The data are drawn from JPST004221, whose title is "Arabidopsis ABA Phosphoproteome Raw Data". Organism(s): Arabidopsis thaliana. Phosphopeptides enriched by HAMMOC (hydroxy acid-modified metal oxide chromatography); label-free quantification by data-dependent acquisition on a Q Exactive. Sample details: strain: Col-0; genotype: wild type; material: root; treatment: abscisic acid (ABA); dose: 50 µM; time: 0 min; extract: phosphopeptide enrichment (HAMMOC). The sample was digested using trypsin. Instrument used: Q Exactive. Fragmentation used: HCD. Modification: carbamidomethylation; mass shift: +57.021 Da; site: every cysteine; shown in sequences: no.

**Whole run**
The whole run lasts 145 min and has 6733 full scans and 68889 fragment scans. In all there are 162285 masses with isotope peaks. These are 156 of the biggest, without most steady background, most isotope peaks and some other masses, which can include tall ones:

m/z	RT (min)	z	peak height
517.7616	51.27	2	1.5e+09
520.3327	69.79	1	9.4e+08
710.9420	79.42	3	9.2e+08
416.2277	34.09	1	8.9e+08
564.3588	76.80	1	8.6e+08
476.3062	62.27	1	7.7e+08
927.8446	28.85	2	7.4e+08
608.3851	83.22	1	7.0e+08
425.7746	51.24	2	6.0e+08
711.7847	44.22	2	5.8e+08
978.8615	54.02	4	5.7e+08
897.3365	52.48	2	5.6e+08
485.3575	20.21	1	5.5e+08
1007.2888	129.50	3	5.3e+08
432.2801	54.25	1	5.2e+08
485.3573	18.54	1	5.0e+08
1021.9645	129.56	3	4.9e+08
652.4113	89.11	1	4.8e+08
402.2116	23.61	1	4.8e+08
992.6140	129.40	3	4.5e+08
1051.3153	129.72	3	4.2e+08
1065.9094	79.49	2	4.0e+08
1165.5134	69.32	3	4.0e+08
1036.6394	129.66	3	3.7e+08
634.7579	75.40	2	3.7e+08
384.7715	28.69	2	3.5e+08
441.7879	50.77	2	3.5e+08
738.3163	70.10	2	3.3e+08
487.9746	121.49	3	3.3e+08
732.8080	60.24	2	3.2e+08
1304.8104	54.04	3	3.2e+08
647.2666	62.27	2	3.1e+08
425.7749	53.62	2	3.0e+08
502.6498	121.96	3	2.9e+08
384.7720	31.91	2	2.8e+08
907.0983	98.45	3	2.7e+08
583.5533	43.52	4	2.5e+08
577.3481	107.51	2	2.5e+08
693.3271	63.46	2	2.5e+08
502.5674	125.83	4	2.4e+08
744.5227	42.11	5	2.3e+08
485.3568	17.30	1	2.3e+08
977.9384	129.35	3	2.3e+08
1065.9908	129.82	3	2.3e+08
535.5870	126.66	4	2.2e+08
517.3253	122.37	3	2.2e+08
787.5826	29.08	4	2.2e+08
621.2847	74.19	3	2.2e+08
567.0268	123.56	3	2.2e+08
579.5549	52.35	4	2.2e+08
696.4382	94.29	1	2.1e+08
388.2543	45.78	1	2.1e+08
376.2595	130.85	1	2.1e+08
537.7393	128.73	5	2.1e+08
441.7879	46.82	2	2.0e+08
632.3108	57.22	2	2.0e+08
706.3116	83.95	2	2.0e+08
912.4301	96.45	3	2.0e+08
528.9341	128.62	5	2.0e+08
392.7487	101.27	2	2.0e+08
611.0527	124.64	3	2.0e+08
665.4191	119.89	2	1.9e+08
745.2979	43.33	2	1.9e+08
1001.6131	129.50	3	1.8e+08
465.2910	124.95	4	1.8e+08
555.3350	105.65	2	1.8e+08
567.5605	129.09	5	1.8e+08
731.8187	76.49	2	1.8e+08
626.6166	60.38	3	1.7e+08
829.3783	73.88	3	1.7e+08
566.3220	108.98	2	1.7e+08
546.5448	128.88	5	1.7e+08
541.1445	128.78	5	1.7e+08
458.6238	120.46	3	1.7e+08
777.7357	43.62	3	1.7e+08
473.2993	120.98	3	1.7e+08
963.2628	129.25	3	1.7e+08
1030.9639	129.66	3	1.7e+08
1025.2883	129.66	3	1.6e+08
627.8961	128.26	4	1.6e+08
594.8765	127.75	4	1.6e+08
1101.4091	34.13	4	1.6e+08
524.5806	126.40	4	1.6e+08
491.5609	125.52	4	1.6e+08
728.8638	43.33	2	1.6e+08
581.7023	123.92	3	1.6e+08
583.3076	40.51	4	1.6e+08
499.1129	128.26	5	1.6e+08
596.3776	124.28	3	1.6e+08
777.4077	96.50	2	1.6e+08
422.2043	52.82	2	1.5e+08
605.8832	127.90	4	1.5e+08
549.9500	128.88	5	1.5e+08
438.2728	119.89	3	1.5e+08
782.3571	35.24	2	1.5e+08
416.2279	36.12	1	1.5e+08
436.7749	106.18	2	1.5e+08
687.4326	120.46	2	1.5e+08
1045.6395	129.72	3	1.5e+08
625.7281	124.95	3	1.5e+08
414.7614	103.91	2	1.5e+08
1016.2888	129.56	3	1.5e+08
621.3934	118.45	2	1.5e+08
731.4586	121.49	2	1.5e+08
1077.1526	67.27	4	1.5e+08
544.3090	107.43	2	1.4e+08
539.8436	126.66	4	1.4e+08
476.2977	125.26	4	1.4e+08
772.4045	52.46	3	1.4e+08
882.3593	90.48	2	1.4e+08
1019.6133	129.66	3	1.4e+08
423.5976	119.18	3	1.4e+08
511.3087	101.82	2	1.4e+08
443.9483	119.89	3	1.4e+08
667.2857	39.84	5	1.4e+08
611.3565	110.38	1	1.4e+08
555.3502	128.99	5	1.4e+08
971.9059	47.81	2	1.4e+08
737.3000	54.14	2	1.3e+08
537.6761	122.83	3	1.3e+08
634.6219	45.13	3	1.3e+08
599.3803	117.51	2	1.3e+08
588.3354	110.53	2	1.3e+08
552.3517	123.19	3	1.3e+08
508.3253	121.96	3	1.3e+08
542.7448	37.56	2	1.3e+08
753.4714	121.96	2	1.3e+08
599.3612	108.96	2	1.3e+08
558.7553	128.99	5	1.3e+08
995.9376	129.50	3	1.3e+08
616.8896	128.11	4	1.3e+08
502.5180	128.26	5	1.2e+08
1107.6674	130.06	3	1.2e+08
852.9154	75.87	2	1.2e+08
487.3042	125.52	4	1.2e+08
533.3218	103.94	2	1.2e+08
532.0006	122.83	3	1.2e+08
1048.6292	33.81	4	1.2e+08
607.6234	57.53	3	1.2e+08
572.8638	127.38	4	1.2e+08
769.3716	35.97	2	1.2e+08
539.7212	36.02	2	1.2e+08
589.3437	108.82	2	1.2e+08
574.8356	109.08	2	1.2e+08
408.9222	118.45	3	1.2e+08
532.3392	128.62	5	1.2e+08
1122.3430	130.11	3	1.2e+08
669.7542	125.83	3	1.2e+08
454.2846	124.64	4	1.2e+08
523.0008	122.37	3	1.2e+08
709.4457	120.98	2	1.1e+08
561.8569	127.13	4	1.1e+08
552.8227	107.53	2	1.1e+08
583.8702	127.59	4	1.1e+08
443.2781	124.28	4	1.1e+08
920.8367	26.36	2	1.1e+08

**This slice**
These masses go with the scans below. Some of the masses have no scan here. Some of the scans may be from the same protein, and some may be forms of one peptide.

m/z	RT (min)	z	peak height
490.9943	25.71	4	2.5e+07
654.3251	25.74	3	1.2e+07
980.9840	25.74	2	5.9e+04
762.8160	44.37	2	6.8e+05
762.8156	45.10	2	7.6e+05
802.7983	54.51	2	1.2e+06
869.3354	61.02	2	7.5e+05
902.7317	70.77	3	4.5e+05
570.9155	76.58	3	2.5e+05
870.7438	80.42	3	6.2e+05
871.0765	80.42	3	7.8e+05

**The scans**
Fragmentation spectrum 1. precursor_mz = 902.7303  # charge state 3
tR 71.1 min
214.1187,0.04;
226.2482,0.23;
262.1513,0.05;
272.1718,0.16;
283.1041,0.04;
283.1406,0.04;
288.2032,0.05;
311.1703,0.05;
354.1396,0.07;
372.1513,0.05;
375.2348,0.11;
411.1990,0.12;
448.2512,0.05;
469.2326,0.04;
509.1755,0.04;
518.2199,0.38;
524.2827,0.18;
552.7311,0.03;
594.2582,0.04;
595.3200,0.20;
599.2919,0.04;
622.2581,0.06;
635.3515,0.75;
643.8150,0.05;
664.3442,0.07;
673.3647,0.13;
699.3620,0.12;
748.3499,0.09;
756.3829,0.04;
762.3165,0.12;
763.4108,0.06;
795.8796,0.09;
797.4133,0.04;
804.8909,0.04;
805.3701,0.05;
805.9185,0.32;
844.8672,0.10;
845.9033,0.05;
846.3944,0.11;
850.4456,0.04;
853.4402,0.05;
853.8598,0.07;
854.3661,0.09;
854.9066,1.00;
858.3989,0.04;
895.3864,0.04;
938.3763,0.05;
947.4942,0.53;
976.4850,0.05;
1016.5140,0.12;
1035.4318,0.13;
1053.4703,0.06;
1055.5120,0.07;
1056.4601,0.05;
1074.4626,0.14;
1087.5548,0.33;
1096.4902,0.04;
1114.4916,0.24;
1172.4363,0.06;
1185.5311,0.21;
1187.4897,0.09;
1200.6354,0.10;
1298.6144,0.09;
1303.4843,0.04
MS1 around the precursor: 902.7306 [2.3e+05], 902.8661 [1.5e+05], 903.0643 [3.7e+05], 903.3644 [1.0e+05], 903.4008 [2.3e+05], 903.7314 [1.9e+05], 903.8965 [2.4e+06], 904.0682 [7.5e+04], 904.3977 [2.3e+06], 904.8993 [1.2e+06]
Labelled peaks: 272.1718 y2 +PR, 938.3763 y8, 1035.4318 y9 +P, 518.2199 y9²⁺, 1303.4843 y11 +TS(ph), 372.1513 b4, 509.1755 y4-NH3, 469.2326 y9-H3PO4²⁺, 552.7311 y10-H3PO4²⁺, 283.1041 b3-H2O, 354.1396 b4-H2O
Candidates, best first: {"ENGALTAATTTTTAVTS(ph)PPPM(ox)ASS(ph)PR": "low", "ENGALT(ph)AATTTTTAVTSPPPM(ox)ASS(ph)PR": "very low"}
Positional isomers that this scan does not fully resolve.

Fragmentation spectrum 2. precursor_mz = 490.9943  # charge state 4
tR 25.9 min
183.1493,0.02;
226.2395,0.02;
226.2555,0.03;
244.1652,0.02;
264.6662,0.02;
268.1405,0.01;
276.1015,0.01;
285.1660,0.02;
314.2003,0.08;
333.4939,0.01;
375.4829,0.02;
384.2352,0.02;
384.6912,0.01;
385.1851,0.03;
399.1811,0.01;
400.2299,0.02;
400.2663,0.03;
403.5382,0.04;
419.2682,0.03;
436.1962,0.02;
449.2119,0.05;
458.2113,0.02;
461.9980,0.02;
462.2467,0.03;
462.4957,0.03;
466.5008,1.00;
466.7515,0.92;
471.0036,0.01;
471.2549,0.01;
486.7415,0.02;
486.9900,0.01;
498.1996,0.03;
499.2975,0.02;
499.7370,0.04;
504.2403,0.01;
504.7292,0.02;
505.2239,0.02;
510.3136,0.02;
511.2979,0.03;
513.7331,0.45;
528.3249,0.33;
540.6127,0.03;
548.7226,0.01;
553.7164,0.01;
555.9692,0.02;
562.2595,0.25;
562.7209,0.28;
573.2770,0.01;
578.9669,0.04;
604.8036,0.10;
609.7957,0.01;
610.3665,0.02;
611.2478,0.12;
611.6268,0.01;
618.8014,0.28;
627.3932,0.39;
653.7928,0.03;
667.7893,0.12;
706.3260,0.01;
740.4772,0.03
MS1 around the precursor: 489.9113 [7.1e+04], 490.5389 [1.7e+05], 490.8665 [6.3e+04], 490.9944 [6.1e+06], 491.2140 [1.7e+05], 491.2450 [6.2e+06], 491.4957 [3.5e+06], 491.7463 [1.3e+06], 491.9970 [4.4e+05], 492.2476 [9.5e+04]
Labelled peaks: 244.1652 y2 +PK, 400.2663 y3 +R, 528.3249 y4 +Q, 264.6662 y4²⁺, 627.3932 y5 +V, 314.2003 y5²⁺, 740.4772 y6 +I, 419.2682 y7²⁺ +P, 555.9692 y13³⁺, 498.1996 b8²⁺, 562.7209 b9²⁺ +E, 375.4829 b9³⁺, 611.2478 b10²⁺ +P, 667.7893 b11²⁺ +I, 573.2770 b14³⁺ +VQR, 510.3136 y4-H2O, 511.2979 y4-NH3, 610.3665 y5-NH3, 384.6912 b7-H3PO4²⁺, 449.2119 b8-H3PO4²⁺, 513.7331 b9-H3PO4²⁺, 553.7164 b9-H2O²⁺, 562.2595 b10-H3PO4²⁺, 618.8014 b11-H3PO4²⁺, 466.5008 parent-H3PO4⁴⁺, 486.7415 parent-NH3⁴⁺, 285.1660 int(QR), 384.2352 int(VQR), 466.7515 parent-H3PO4⁴⁺ iso1, 486.9900 parent-NH3⁴⁺ iso1
Candidates, best first: {"AGS(ph)RREEEEPIVQRPK": "very high"}

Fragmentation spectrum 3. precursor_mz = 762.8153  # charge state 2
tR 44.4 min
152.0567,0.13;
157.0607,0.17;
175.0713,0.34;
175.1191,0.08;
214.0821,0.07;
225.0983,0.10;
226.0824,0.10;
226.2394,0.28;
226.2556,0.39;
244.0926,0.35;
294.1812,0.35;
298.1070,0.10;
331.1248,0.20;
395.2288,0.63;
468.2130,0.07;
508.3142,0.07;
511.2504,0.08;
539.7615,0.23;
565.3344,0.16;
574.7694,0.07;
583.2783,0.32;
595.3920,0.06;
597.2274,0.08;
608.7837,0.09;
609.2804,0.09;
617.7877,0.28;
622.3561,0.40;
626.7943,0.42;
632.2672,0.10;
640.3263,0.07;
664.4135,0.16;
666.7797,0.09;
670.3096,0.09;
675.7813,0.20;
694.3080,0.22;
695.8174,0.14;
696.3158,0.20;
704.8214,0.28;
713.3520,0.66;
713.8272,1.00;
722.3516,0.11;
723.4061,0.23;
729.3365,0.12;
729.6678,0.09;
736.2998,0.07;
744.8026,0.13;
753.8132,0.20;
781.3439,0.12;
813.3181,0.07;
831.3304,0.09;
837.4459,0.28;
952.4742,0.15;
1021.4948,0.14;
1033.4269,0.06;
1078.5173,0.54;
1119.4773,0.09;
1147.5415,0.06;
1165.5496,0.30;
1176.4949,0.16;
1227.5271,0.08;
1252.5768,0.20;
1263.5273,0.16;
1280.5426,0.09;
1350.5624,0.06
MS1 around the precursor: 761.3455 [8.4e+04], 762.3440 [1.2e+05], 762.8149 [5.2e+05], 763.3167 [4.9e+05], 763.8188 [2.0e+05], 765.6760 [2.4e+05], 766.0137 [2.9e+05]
Labelled peaks: 294.1812 y2 +FK, 395.2288 y3 +T, 508.3142 y4 +I, 565.3344 y5 +G, 622.3561 y6 +G, 723.4061 y7 +T, 837.4459 y8 +N, 952.4742 y9 +D, 1119.4773 y10 +S(ph), 1176.4949 y11 +G, 1263.5273 y12 +S, 632.2672 y12²⁺, 1350.5624 y13 +S, 675.7813 y13²⁺, 175.0713 b2 +SS, 1021.4948 y10-H3PO4, 511.2504 y10-H3PO4²⁺, 1078.5173 y11-H3PO4, 539.7615 y11-H3PO4²⁺, 1165.5496 y12-H3PO4, 583.2783 y12-H3PO4²⁺, 1252.5768 y13-H3PO4, 626.7943 y13-H3PO4²⁺, 666.7797 y13-H2O²⁺, 670.3096 y14-H3PO4²⁺, 157.0607 b2-H2O, 244.0926 b3-H2O, 331.1248 b4-H2O, 1280.5426 b14-H3PO4, 713.8272 parent-H3PO4²⁺, 753.8132 parent-H2O²⁺
Candidates, best first: {"SSSSGS(ph)DNTGGITFK": "very high"}

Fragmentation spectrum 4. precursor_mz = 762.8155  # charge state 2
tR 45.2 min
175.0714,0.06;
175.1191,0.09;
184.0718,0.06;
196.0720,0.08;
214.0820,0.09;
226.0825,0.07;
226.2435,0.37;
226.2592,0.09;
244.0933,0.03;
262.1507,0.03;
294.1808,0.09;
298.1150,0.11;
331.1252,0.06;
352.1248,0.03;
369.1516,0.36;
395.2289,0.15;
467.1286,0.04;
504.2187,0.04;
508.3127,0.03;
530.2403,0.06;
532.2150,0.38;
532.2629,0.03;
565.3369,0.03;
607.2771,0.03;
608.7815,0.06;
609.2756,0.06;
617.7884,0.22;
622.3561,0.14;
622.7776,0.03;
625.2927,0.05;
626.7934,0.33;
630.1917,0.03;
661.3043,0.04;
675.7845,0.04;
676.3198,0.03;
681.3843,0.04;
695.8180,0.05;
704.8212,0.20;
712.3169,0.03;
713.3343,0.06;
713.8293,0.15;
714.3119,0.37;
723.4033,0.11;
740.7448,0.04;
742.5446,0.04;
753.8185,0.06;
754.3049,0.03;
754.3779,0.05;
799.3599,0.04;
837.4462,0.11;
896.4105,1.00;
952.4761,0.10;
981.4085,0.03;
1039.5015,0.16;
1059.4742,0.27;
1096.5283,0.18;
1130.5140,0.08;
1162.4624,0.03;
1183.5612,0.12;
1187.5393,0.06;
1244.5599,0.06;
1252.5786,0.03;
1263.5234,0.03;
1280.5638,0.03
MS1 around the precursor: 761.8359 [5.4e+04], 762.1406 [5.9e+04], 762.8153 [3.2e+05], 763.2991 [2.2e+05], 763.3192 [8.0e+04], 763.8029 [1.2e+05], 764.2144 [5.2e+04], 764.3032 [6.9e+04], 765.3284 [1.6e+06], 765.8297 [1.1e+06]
The same precursor as scan 3. A modification may sit on another residue here, which would move the fragments between the two sites. Recurring here: that scan's y3, y4, y5, y6, y7, y8, y9 and y13²⁺.
Labelled peaks: 294.1808 y2 +FK, 395.2289 y3 +T, 508.3127 y4 +I, 565.3369 y5 +G, 622.3561 y6 +G, 723.4033 y7 +T, 837.4462 y8 +N, 952.4761 y9 +D, 1039.5015 y10 +S, 1096.5283 y11 +G, 1183.5612 y12 +S, 675.7845 y13²⁺ +S(ph), 175.0714 b2 +SS, 1252.5786 y13-H3PO4, 626.7934 y13-H3PO4²⁺, 244.0933 b3-H3PO4, 331.1252 b4-H3PO4, 713.8293 parent-H3PO4²⁺, 754.3049 parent-NH3²⁺
Candidates, best first: {"SSS(ph)SGSDNTGGITFK": "moderate", "SSSS(ph)GSDNTGGITFK": "very low"}
Positional isomers that this scan does not fully resolve.

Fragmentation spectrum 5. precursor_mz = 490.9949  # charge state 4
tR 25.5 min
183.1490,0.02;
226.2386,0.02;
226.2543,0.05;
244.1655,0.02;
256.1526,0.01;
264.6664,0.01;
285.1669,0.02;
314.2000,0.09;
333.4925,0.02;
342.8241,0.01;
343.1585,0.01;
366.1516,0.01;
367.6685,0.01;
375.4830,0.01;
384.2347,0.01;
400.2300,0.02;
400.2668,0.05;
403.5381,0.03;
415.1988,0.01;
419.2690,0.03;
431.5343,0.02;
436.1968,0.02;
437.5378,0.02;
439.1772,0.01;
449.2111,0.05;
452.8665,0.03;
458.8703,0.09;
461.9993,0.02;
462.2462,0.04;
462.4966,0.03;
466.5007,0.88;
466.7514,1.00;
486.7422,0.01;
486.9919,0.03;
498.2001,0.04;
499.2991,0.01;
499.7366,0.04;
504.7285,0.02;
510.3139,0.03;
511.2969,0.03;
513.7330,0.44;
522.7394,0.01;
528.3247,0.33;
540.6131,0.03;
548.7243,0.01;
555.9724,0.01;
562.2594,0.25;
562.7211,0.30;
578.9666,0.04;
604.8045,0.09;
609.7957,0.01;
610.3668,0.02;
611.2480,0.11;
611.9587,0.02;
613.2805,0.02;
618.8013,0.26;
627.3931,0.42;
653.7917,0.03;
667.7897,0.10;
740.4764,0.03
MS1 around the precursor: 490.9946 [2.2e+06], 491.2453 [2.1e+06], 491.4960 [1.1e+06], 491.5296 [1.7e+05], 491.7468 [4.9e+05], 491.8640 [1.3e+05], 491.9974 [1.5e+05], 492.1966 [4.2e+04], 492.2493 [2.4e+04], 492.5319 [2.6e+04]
The same precursor as scan 2 and at about the same time. Recurring here: that scan's y3, y4, y4²⁺, y5, y5²⁺, y6, y7²⁺ and y13³⁺.
Labelled peaks: 244.1655 y2 +PK, 400.2668 y3 +R, 528.3247 y4 +Q, 264.6664 y4²⁺, 627.3931 y5 +V, 314.2000 y5²⁺, 740.4764 y6 +I, 419.2690 y7²⁺ +P, 555.9724 y13³⁺, 498.2001 b8²⁺, 562.7211 b9²⁺ +E, 375.4830 b9³⁺, 611.2480 b10²⁺ +P, 667.7897 b11²⁺ +I, 510.3139 y4-H2O, 511.2969 y4-NH3, 256.1526 y4-NH3²⁺, 610.3668 y5-NH3, 449.2111 b8-H3PO4²⁺, 513.7330 b9-H3PO4²⁺, 562.2594 b10-H3PO4²⁺, 618.8013 b11-H3PO4²⁺, 466.5007 parent-H3PO4⁴⁺, 486.7422 parent-NH3⁴⁺, 285.1669 int(QR), 384.2347 int(VQR), 466.7514 parent-H3PO4⁴⁺ iso1, 486.9919 parent-NH3⁴⁺ iso1
Candidates, best first: {"AGS(ph)RREEEEPIVQRPK": "very high"}

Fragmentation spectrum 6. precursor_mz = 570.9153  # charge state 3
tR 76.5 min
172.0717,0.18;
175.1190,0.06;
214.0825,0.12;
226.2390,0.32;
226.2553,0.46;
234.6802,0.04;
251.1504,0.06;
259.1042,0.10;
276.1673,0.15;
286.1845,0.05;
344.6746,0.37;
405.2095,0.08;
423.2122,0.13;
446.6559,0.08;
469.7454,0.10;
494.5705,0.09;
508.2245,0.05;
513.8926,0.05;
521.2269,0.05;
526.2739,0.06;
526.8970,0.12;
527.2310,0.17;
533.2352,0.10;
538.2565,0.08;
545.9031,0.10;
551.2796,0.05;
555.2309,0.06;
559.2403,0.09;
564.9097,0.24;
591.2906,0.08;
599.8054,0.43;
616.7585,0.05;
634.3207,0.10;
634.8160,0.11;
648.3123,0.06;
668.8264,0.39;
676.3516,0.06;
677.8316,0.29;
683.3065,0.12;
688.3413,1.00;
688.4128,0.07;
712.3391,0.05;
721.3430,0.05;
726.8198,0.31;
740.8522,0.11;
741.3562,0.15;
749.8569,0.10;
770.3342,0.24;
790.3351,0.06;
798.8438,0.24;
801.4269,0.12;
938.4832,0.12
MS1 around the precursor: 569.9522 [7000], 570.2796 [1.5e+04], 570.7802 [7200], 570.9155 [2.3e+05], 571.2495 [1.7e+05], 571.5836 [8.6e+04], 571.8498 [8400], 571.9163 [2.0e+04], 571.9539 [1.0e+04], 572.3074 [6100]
Labelled peaks: 175.1190 y1 +R, 276.1673 y2 +T, 405.2095 y3 +E, 591.2906 y4 +W, 688.3413 y5 +P, 344.6746 y5²⁺, 801.4269 y6 +L, 938.4832 y7 +H, 469.7454 y7²⁺, 551.2796 y8²⁺ +Y, 599.8054 y9²⁺ +P, 683.3065 y10²⁺ +S(ph), 726.8198 y11²⁺ +S, 770.3342 y12²⁺ +S, 513.8926 y12³⁺, 798.8438 y13²⁺ +G, 172.0717 b3 +GGG, 259.1042 b4 +S, 634.3207 y10-H3PO4²⁺, 677.8316 y11-H3PO4²⁺, 721.3430 y12-H3PO4²⁺, 749.8569 y13-H3PO4²⁺, 790.3351 y13-NH3²⁺, 446.6559 b9-H2O²⁺, 538.2565 parent-H3PO4³⁺, 564.9097 parent-H2O³⁺, 251.1504 int(HL)
Candidates, best first: {"GGGSSS(ph)PYHLPWETR": "very high"}

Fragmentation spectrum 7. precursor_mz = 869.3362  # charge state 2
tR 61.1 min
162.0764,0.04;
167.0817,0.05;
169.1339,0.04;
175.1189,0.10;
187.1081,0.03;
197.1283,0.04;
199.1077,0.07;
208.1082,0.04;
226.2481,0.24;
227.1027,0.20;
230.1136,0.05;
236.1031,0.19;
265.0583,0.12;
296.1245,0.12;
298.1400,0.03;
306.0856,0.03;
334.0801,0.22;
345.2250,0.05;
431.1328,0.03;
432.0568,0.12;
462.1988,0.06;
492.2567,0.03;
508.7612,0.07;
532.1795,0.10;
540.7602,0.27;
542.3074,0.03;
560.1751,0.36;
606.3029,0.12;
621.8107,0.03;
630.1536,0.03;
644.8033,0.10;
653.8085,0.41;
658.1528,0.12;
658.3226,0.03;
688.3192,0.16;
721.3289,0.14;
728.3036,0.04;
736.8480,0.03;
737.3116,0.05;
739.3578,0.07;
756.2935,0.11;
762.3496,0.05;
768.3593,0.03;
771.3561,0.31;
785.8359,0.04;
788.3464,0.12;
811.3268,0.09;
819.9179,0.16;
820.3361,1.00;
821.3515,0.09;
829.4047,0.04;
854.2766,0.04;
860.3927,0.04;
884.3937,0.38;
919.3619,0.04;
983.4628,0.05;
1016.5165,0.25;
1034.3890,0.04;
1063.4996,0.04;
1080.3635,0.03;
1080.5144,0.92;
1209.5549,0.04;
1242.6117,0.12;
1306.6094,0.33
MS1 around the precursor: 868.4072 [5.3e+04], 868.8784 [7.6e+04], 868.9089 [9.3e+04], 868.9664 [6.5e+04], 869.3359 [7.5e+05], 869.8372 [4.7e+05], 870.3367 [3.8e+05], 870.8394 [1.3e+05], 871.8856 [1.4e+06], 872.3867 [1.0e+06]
Labelled peaks: 175.1189 y1 +R, 345.2250 y3 +GI, 492.2567 y4 +M(ox), 606.3029 y5 +N, 721.3289 y6 +D, 884.3937 y7 +Y, 983.4628 y8 +V, 1080.5144 y9 +P, 540.7602 y9²⁺, 1209.5549 y10 +E, 1306.6094 y11 +P, 653.8085 y11²⁺, 737.3116 y12²⁺ +S(ph), 785.8359 y13²⁺ +P, 265.0583 b2 +S(ph)P, 432.0568 b3 +S(ph), 658.1528 b5 +PE, 854.2766 b7 +PV, 542.3074 y5-CH4SO, 1016.5165 y9-CH4SO, 508.7612 y9-CH4SO²⁺, 1242.6117 y11-CH4SO, 621.8107 y11-CH4SO²⁺, 644.8033 y11-H2O²⁺, 688.3192 y12-H3PO4²⁺, 728.3036 y12-H2O²⁺, 736.8480 y13-H3PO4²⁺, 167.0817 b2-H3PO4, 334.0801 b3-H3PO4, 431.1328 b4-H3PO4, 560.1751 b5-H3PO4, 756.2935 b7-H3PO4, 919.3619 b8-H3PO4, 1034.3890 b9-H3PO4, 630.1536 a5, 169.1339 int(PV-CO), 197.1283 int(PV), 199.1077 int(PE-CO), 227.1027 int(PE)
Candidates, best first: {"S(ph)PS(ph)PEPVYDNM(ox)GIR": "very high"}

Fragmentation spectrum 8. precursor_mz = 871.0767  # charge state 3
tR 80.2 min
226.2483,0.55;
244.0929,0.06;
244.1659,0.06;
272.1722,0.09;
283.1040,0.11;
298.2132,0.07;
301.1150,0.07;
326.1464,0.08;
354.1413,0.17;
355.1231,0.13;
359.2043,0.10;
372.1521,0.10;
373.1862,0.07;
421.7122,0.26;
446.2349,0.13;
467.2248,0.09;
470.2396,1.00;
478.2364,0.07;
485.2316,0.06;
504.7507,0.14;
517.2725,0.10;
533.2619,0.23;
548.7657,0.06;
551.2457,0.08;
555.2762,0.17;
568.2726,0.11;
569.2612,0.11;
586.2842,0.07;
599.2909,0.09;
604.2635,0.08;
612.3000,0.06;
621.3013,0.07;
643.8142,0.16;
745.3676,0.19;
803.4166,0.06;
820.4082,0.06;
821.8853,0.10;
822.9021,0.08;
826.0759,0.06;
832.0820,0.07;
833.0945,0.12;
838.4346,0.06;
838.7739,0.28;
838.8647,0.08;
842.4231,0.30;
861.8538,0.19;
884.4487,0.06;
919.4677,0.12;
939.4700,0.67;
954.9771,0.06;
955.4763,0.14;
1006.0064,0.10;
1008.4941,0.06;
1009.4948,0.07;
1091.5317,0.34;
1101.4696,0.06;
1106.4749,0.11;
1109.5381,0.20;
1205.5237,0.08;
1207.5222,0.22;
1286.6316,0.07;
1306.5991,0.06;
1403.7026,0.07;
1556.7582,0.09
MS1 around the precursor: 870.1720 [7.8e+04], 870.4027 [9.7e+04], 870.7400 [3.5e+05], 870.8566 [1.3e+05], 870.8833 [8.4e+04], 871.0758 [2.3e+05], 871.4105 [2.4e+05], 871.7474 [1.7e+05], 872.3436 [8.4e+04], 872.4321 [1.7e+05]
Labelled peaks: 272.1722 y2 +PR, 359.2043 y3 +S, 446.2349 y4 +S, 517.2725 y5 +A, 745.3676 y7 +PM, 373.1862 y7²⁺, 842.4231 y8 +P, 421.7122 y8²⁺, 939.4700 y9 +P, 470.2396 y9²⁺, 1106.4749 y10 +S(ph), 1207.5222 y11 +T, 604.2635 y11²⁺, 1306.5991 y12 +V, 244.0929 b2 +EN, 301.1150 b3 +G, 372.1521 b4 +A, 485.2316 b5 +L, 586.2842 b6 +T, 1403.7026 b15, 1008.4941 y10-H3PO4, 504.7507 y10-H3PO4²⁺, 1109.5381 y11-H3PO4, 555.2762 y11-H3PO4²⁺, 283.1040 b3-H2O, 354.1413 b4-H2O, 355.1231 b4-NH3, 467.2248 b5-H2O, 568.2726 b6-H2O, 569.2612 b6-NH3, 1286.6316 b14-H2O, 1009.4948 y10-H3PO4 iso1
Candidates, best first: {"ENGALTAATTTTTAVTS(ph)PPPMASSPR picked at isotope +1": "very high"}

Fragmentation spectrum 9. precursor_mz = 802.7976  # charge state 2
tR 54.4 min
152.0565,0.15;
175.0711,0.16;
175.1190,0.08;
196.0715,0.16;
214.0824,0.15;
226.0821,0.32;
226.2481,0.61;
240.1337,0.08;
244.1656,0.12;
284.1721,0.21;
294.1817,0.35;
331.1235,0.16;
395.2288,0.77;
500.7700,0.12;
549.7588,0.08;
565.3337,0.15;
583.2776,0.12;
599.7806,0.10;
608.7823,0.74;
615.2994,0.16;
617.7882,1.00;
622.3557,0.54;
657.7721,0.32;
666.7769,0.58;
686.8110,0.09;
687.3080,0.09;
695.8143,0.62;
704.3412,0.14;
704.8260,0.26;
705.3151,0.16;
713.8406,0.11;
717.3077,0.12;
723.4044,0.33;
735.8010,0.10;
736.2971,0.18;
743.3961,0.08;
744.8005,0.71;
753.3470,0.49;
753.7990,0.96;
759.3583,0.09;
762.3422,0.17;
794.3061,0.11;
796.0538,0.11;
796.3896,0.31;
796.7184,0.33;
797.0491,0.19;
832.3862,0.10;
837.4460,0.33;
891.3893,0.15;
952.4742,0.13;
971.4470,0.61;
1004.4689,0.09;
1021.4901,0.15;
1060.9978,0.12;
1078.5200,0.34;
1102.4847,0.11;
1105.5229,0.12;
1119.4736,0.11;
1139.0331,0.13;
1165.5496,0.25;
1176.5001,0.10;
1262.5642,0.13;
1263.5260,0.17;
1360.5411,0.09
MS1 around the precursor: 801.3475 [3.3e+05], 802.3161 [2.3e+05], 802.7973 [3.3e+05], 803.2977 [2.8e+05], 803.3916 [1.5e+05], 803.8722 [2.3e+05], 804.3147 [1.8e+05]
Against scan 3, this peptide measures about 79.96 Da heavier. Shared peaks include that scan's y5, y6, y7, y8, y9, y10, y11 and y12.
Labelled peaks: 294.1817 y2 +FK, 395.2288 y3 +T, 565.3337 y5 +GI, 622.3557 y6 +G, 723.4044 y7 +T, 837.4460 y8 +N, 952.4742 y9 +D, 1119.4736 y10 +S(ph), 1176.5001 y11 +G, 1263.5260 y12 +S, 175.0711 b2 +SS, 1021.4901 y10-H3PO4, 1078.5200 y11-H3PO4, 1165.5496 y12-H3PO4, 583.2776 y12-H3PO4²⁺, 666.7769 y13-H3PO4²⁺, 331.1235 b4-H3PO4
Candidates, best first: {"SSS(ph)SGS(ph)DNTGGITFK": "high"}

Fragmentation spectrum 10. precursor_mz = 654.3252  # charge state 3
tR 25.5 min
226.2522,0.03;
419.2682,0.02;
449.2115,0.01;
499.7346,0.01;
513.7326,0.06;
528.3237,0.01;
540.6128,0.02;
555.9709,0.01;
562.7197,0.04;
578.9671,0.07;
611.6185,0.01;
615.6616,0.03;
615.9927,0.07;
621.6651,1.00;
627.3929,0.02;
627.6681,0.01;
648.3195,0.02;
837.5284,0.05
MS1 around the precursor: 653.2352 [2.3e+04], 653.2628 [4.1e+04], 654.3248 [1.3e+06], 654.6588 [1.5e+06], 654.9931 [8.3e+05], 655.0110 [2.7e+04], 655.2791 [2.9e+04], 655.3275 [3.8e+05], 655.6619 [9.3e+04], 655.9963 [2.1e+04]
Same neutral mass as scan 5, in a different charge state and at about the same time. Recurring here: scan 5's b9²⁺, y4, y5, y7²⁺ and y13³⁺.
Labelled peaks: 528.3237 y4, 627.3929 y5 +V, 837.5284 y7 +PI, 419.2682 y7²⁺, 555.9709 y13³⁺, 562.7197 b9²⁺, 449.2115 b8-H3PO4²⁺, 513.7326 b9-H3PO4²⁺, 621.6651 parent-H3PO4³⁺, 648.3195 parent-H2O³⁺
Candidates, best first: {"AGS(ph)RREEEEPIVQRPK": "high"}

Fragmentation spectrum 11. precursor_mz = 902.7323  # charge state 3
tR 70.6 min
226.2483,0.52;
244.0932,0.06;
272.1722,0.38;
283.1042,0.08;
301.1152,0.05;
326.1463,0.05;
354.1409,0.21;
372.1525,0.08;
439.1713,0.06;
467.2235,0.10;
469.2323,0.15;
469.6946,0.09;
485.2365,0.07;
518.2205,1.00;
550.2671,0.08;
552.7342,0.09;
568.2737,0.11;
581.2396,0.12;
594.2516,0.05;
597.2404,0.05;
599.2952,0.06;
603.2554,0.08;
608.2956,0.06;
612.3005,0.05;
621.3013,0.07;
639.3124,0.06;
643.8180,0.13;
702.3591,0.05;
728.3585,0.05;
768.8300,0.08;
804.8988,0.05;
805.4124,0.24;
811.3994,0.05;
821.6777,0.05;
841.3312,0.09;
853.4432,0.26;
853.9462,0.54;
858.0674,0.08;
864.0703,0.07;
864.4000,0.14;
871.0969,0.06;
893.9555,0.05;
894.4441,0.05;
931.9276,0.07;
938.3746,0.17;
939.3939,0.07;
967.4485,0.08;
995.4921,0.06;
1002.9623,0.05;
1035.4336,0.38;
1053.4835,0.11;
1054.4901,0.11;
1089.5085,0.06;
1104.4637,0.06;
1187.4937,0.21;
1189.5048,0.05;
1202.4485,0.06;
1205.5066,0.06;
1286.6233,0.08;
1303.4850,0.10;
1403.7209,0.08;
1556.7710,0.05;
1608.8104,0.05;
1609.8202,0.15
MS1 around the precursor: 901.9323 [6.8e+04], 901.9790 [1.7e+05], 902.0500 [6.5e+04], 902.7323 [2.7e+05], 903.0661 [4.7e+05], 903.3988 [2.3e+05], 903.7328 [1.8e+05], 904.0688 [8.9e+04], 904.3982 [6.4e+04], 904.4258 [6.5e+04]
Labelled peaks: 272.1722 y2 +PR, 439.1713 y3 +S(ph), 597.2404 y5 +AS, 841.3312 y7 +PM(ox), 938.3746 y8 +P, 469.6946 y8²⁺, 1035.4336 y9 +P, 518.2205 y9²⁺, 1303.4850 y11 +TS(ph), 939.3939 y17²⁺, 244.0932 b2 +EN, 301.1152 b3 +G, 372.1525 b4 +A, 485.2365 b5 +L, 728.3585 b8 +TAA, 469.2323 y9-H3PO4²⁺, 1104.4637 y10-H3PO4, 552.7342 y10-H3PO4²⁺, 1205.5066 y11-H3PO4, 603.2554 y11-H3PO4²⁺, 283.1042 b3-H2O, 354.1409 b4-H2O, 467.2235 b5-H2O, 568.2737 b6-H2O, 639.3124 b7-H2O, 811.3994 b9-H2O, 1286.6233 b14-H2O
Candidates, best first: {"ENGALTAATTTTTAVTS(ph)PPPM(ox)ASS(ph)PR": "very high"}

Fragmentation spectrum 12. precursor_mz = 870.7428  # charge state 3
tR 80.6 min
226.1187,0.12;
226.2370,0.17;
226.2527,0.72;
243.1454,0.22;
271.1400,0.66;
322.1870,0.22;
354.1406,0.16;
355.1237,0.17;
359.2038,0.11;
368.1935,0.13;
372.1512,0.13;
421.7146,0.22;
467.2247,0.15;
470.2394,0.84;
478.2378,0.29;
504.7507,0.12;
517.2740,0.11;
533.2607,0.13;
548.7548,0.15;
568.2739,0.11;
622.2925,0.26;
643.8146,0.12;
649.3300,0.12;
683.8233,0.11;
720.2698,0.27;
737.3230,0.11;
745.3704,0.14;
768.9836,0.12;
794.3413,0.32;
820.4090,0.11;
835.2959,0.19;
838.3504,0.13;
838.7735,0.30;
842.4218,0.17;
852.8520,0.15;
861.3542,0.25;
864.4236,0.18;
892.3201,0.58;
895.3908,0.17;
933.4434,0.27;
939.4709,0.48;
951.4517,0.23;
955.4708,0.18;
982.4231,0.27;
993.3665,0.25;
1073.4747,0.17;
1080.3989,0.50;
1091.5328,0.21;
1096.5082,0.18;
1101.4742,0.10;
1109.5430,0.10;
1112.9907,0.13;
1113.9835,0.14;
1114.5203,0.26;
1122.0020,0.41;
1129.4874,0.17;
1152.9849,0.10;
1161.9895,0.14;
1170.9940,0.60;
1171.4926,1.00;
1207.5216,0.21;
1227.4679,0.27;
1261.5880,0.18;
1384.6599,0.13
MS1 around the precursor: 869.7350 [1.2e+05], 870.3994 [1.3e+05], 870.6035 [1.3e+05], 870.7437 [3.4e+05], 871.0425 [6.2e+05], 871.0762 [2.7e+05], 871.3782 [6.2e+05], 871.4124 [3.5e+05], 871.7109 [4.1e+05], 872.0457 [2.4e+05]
Against scan 11, the neutral mass is about 95.97 Da lighter. The peaks in common include that scan's b4. Shifted by that mass, divided by the ion's charge: that scan's y7 to 745.3704, y8 to 842.4218, y8²⁺ to 421.7146, y9 to 939.4709, y9²⁺ to 470.2394.
Labelled peaks: 359.2038 y3 +SPR, 517.2740 y5 +AS, 745.3704 y7 +PM, 842.4218 y8 +P, 421.7146 y8²⁺, 939.4709 y9 +P, 470.2394 y9²⁺, 1207.5216 y11 +TS(ph), 372.1512 b4, 504.7507 y10-H3PO4²⁺, 1109.5430 y11-H3PO4, 354.1406 b4-H2O, 355.1237 b4-NH3, 467.2247 b5-H2O, 568.2739 b6-H2O
Candidates, best first: {"ENGALTAATTTTTAVTS(ph)PPPMASSPR": "high"}

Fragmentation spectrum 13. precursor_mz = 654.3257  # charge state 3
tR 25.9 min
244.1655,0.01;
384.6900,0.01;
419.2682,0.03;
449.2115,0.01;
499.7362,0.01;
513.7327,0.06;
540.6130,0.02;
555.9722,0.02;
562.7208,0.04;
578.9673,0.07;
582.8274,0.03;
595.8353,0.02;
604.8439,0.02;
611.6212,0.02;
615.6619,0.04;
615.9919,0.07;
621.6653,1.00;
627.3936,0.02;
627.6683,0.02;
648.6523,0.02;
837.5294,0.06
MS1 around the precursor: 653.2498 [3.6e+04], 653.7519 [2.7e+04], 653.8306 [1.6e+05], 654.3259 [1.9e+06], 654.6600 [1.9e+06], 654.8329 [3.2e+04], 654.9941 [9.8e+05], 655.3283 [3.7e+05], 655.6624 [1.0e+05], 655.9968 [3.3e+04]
Same precursor as scan 10 and at about the same time. Shared peaks include that scan's b9²⁺, y5, y7, y7²⁺ and y13³⁺.
Labelled peaks: 244.1655 y2 +PK, 627.3936 y5 +VQR, 837.5294 y7 +PI, 419.2682 y7²⁺, 555.9722 y13³⁺, 562.7208 b9²⁺, 384.6900 b7-H3PO4²⁺, 449.2115 b8-H3PO4²⁺, 513.7327 b9-H3PO4²⁺, 621.6653 parent-H3PO4³⁺, 648.6523 parent-NH3³⁺
Candidates, best first: {"AGS(ph)RREEEEPIVQRPK": "high"}

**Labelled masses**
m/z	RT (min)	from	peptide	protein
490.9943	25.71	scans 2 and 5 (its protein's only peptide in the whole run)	AGS(ph)RREEEEPIVQRPK	CASP3 (rests on one peptide)
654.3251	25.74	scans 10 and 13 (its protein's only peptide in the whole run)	AGS(ph)RREEEEPIVQRPK	CASP3 (rests on one peptide)
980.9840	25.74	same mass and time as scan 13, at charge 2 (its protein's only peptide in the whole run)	AGS(ph)RREEEEPIVQRPK	CASP3 (rests on one peptide)
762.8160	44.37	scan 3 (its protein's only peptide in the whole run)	SSSSGS(ph)DNTGGITFK	RRC1 (rests on one peptide)
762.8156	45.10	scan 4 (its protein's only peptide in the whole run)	SSS(ph)SGSDNTGGITFK (site uncertain)	RRC1 (rests on one peptide)
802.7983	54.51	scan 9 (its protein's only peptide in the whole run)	SSS(ph)SGS(ph)DNTGGITFK	RRC1 (rests on one peptide)
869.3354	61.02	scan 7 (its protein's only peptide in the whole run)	S(ph)PS(ph)PEPVYDNM(ox)GIR	SF1 (rests on one peptide)
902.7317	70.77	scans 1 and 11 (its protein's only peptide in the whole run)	ENGALTAATTTTTAVTS(ph)PPPM(ox)ASS(ph)PR	GLCNAC1PUT1 (rests on one peptide)
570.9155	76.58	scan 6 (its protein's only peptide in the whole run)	GGGSSS(ph)PYHLPWETR	At4g37250 (rests on one peptide)
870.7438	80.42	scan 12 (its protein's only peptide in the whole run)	ENGALTAATTTTTAVTS(ph)PPPMASSPR	GLCNAC1PUT1 (rests on one peptide)
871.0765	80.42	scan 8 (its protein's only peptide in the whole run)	ENGALTAATTTTTAVTS(ph)PPPMASSPR picked at isotope +1	GLCNAC1PUT1 (rests on one peptide)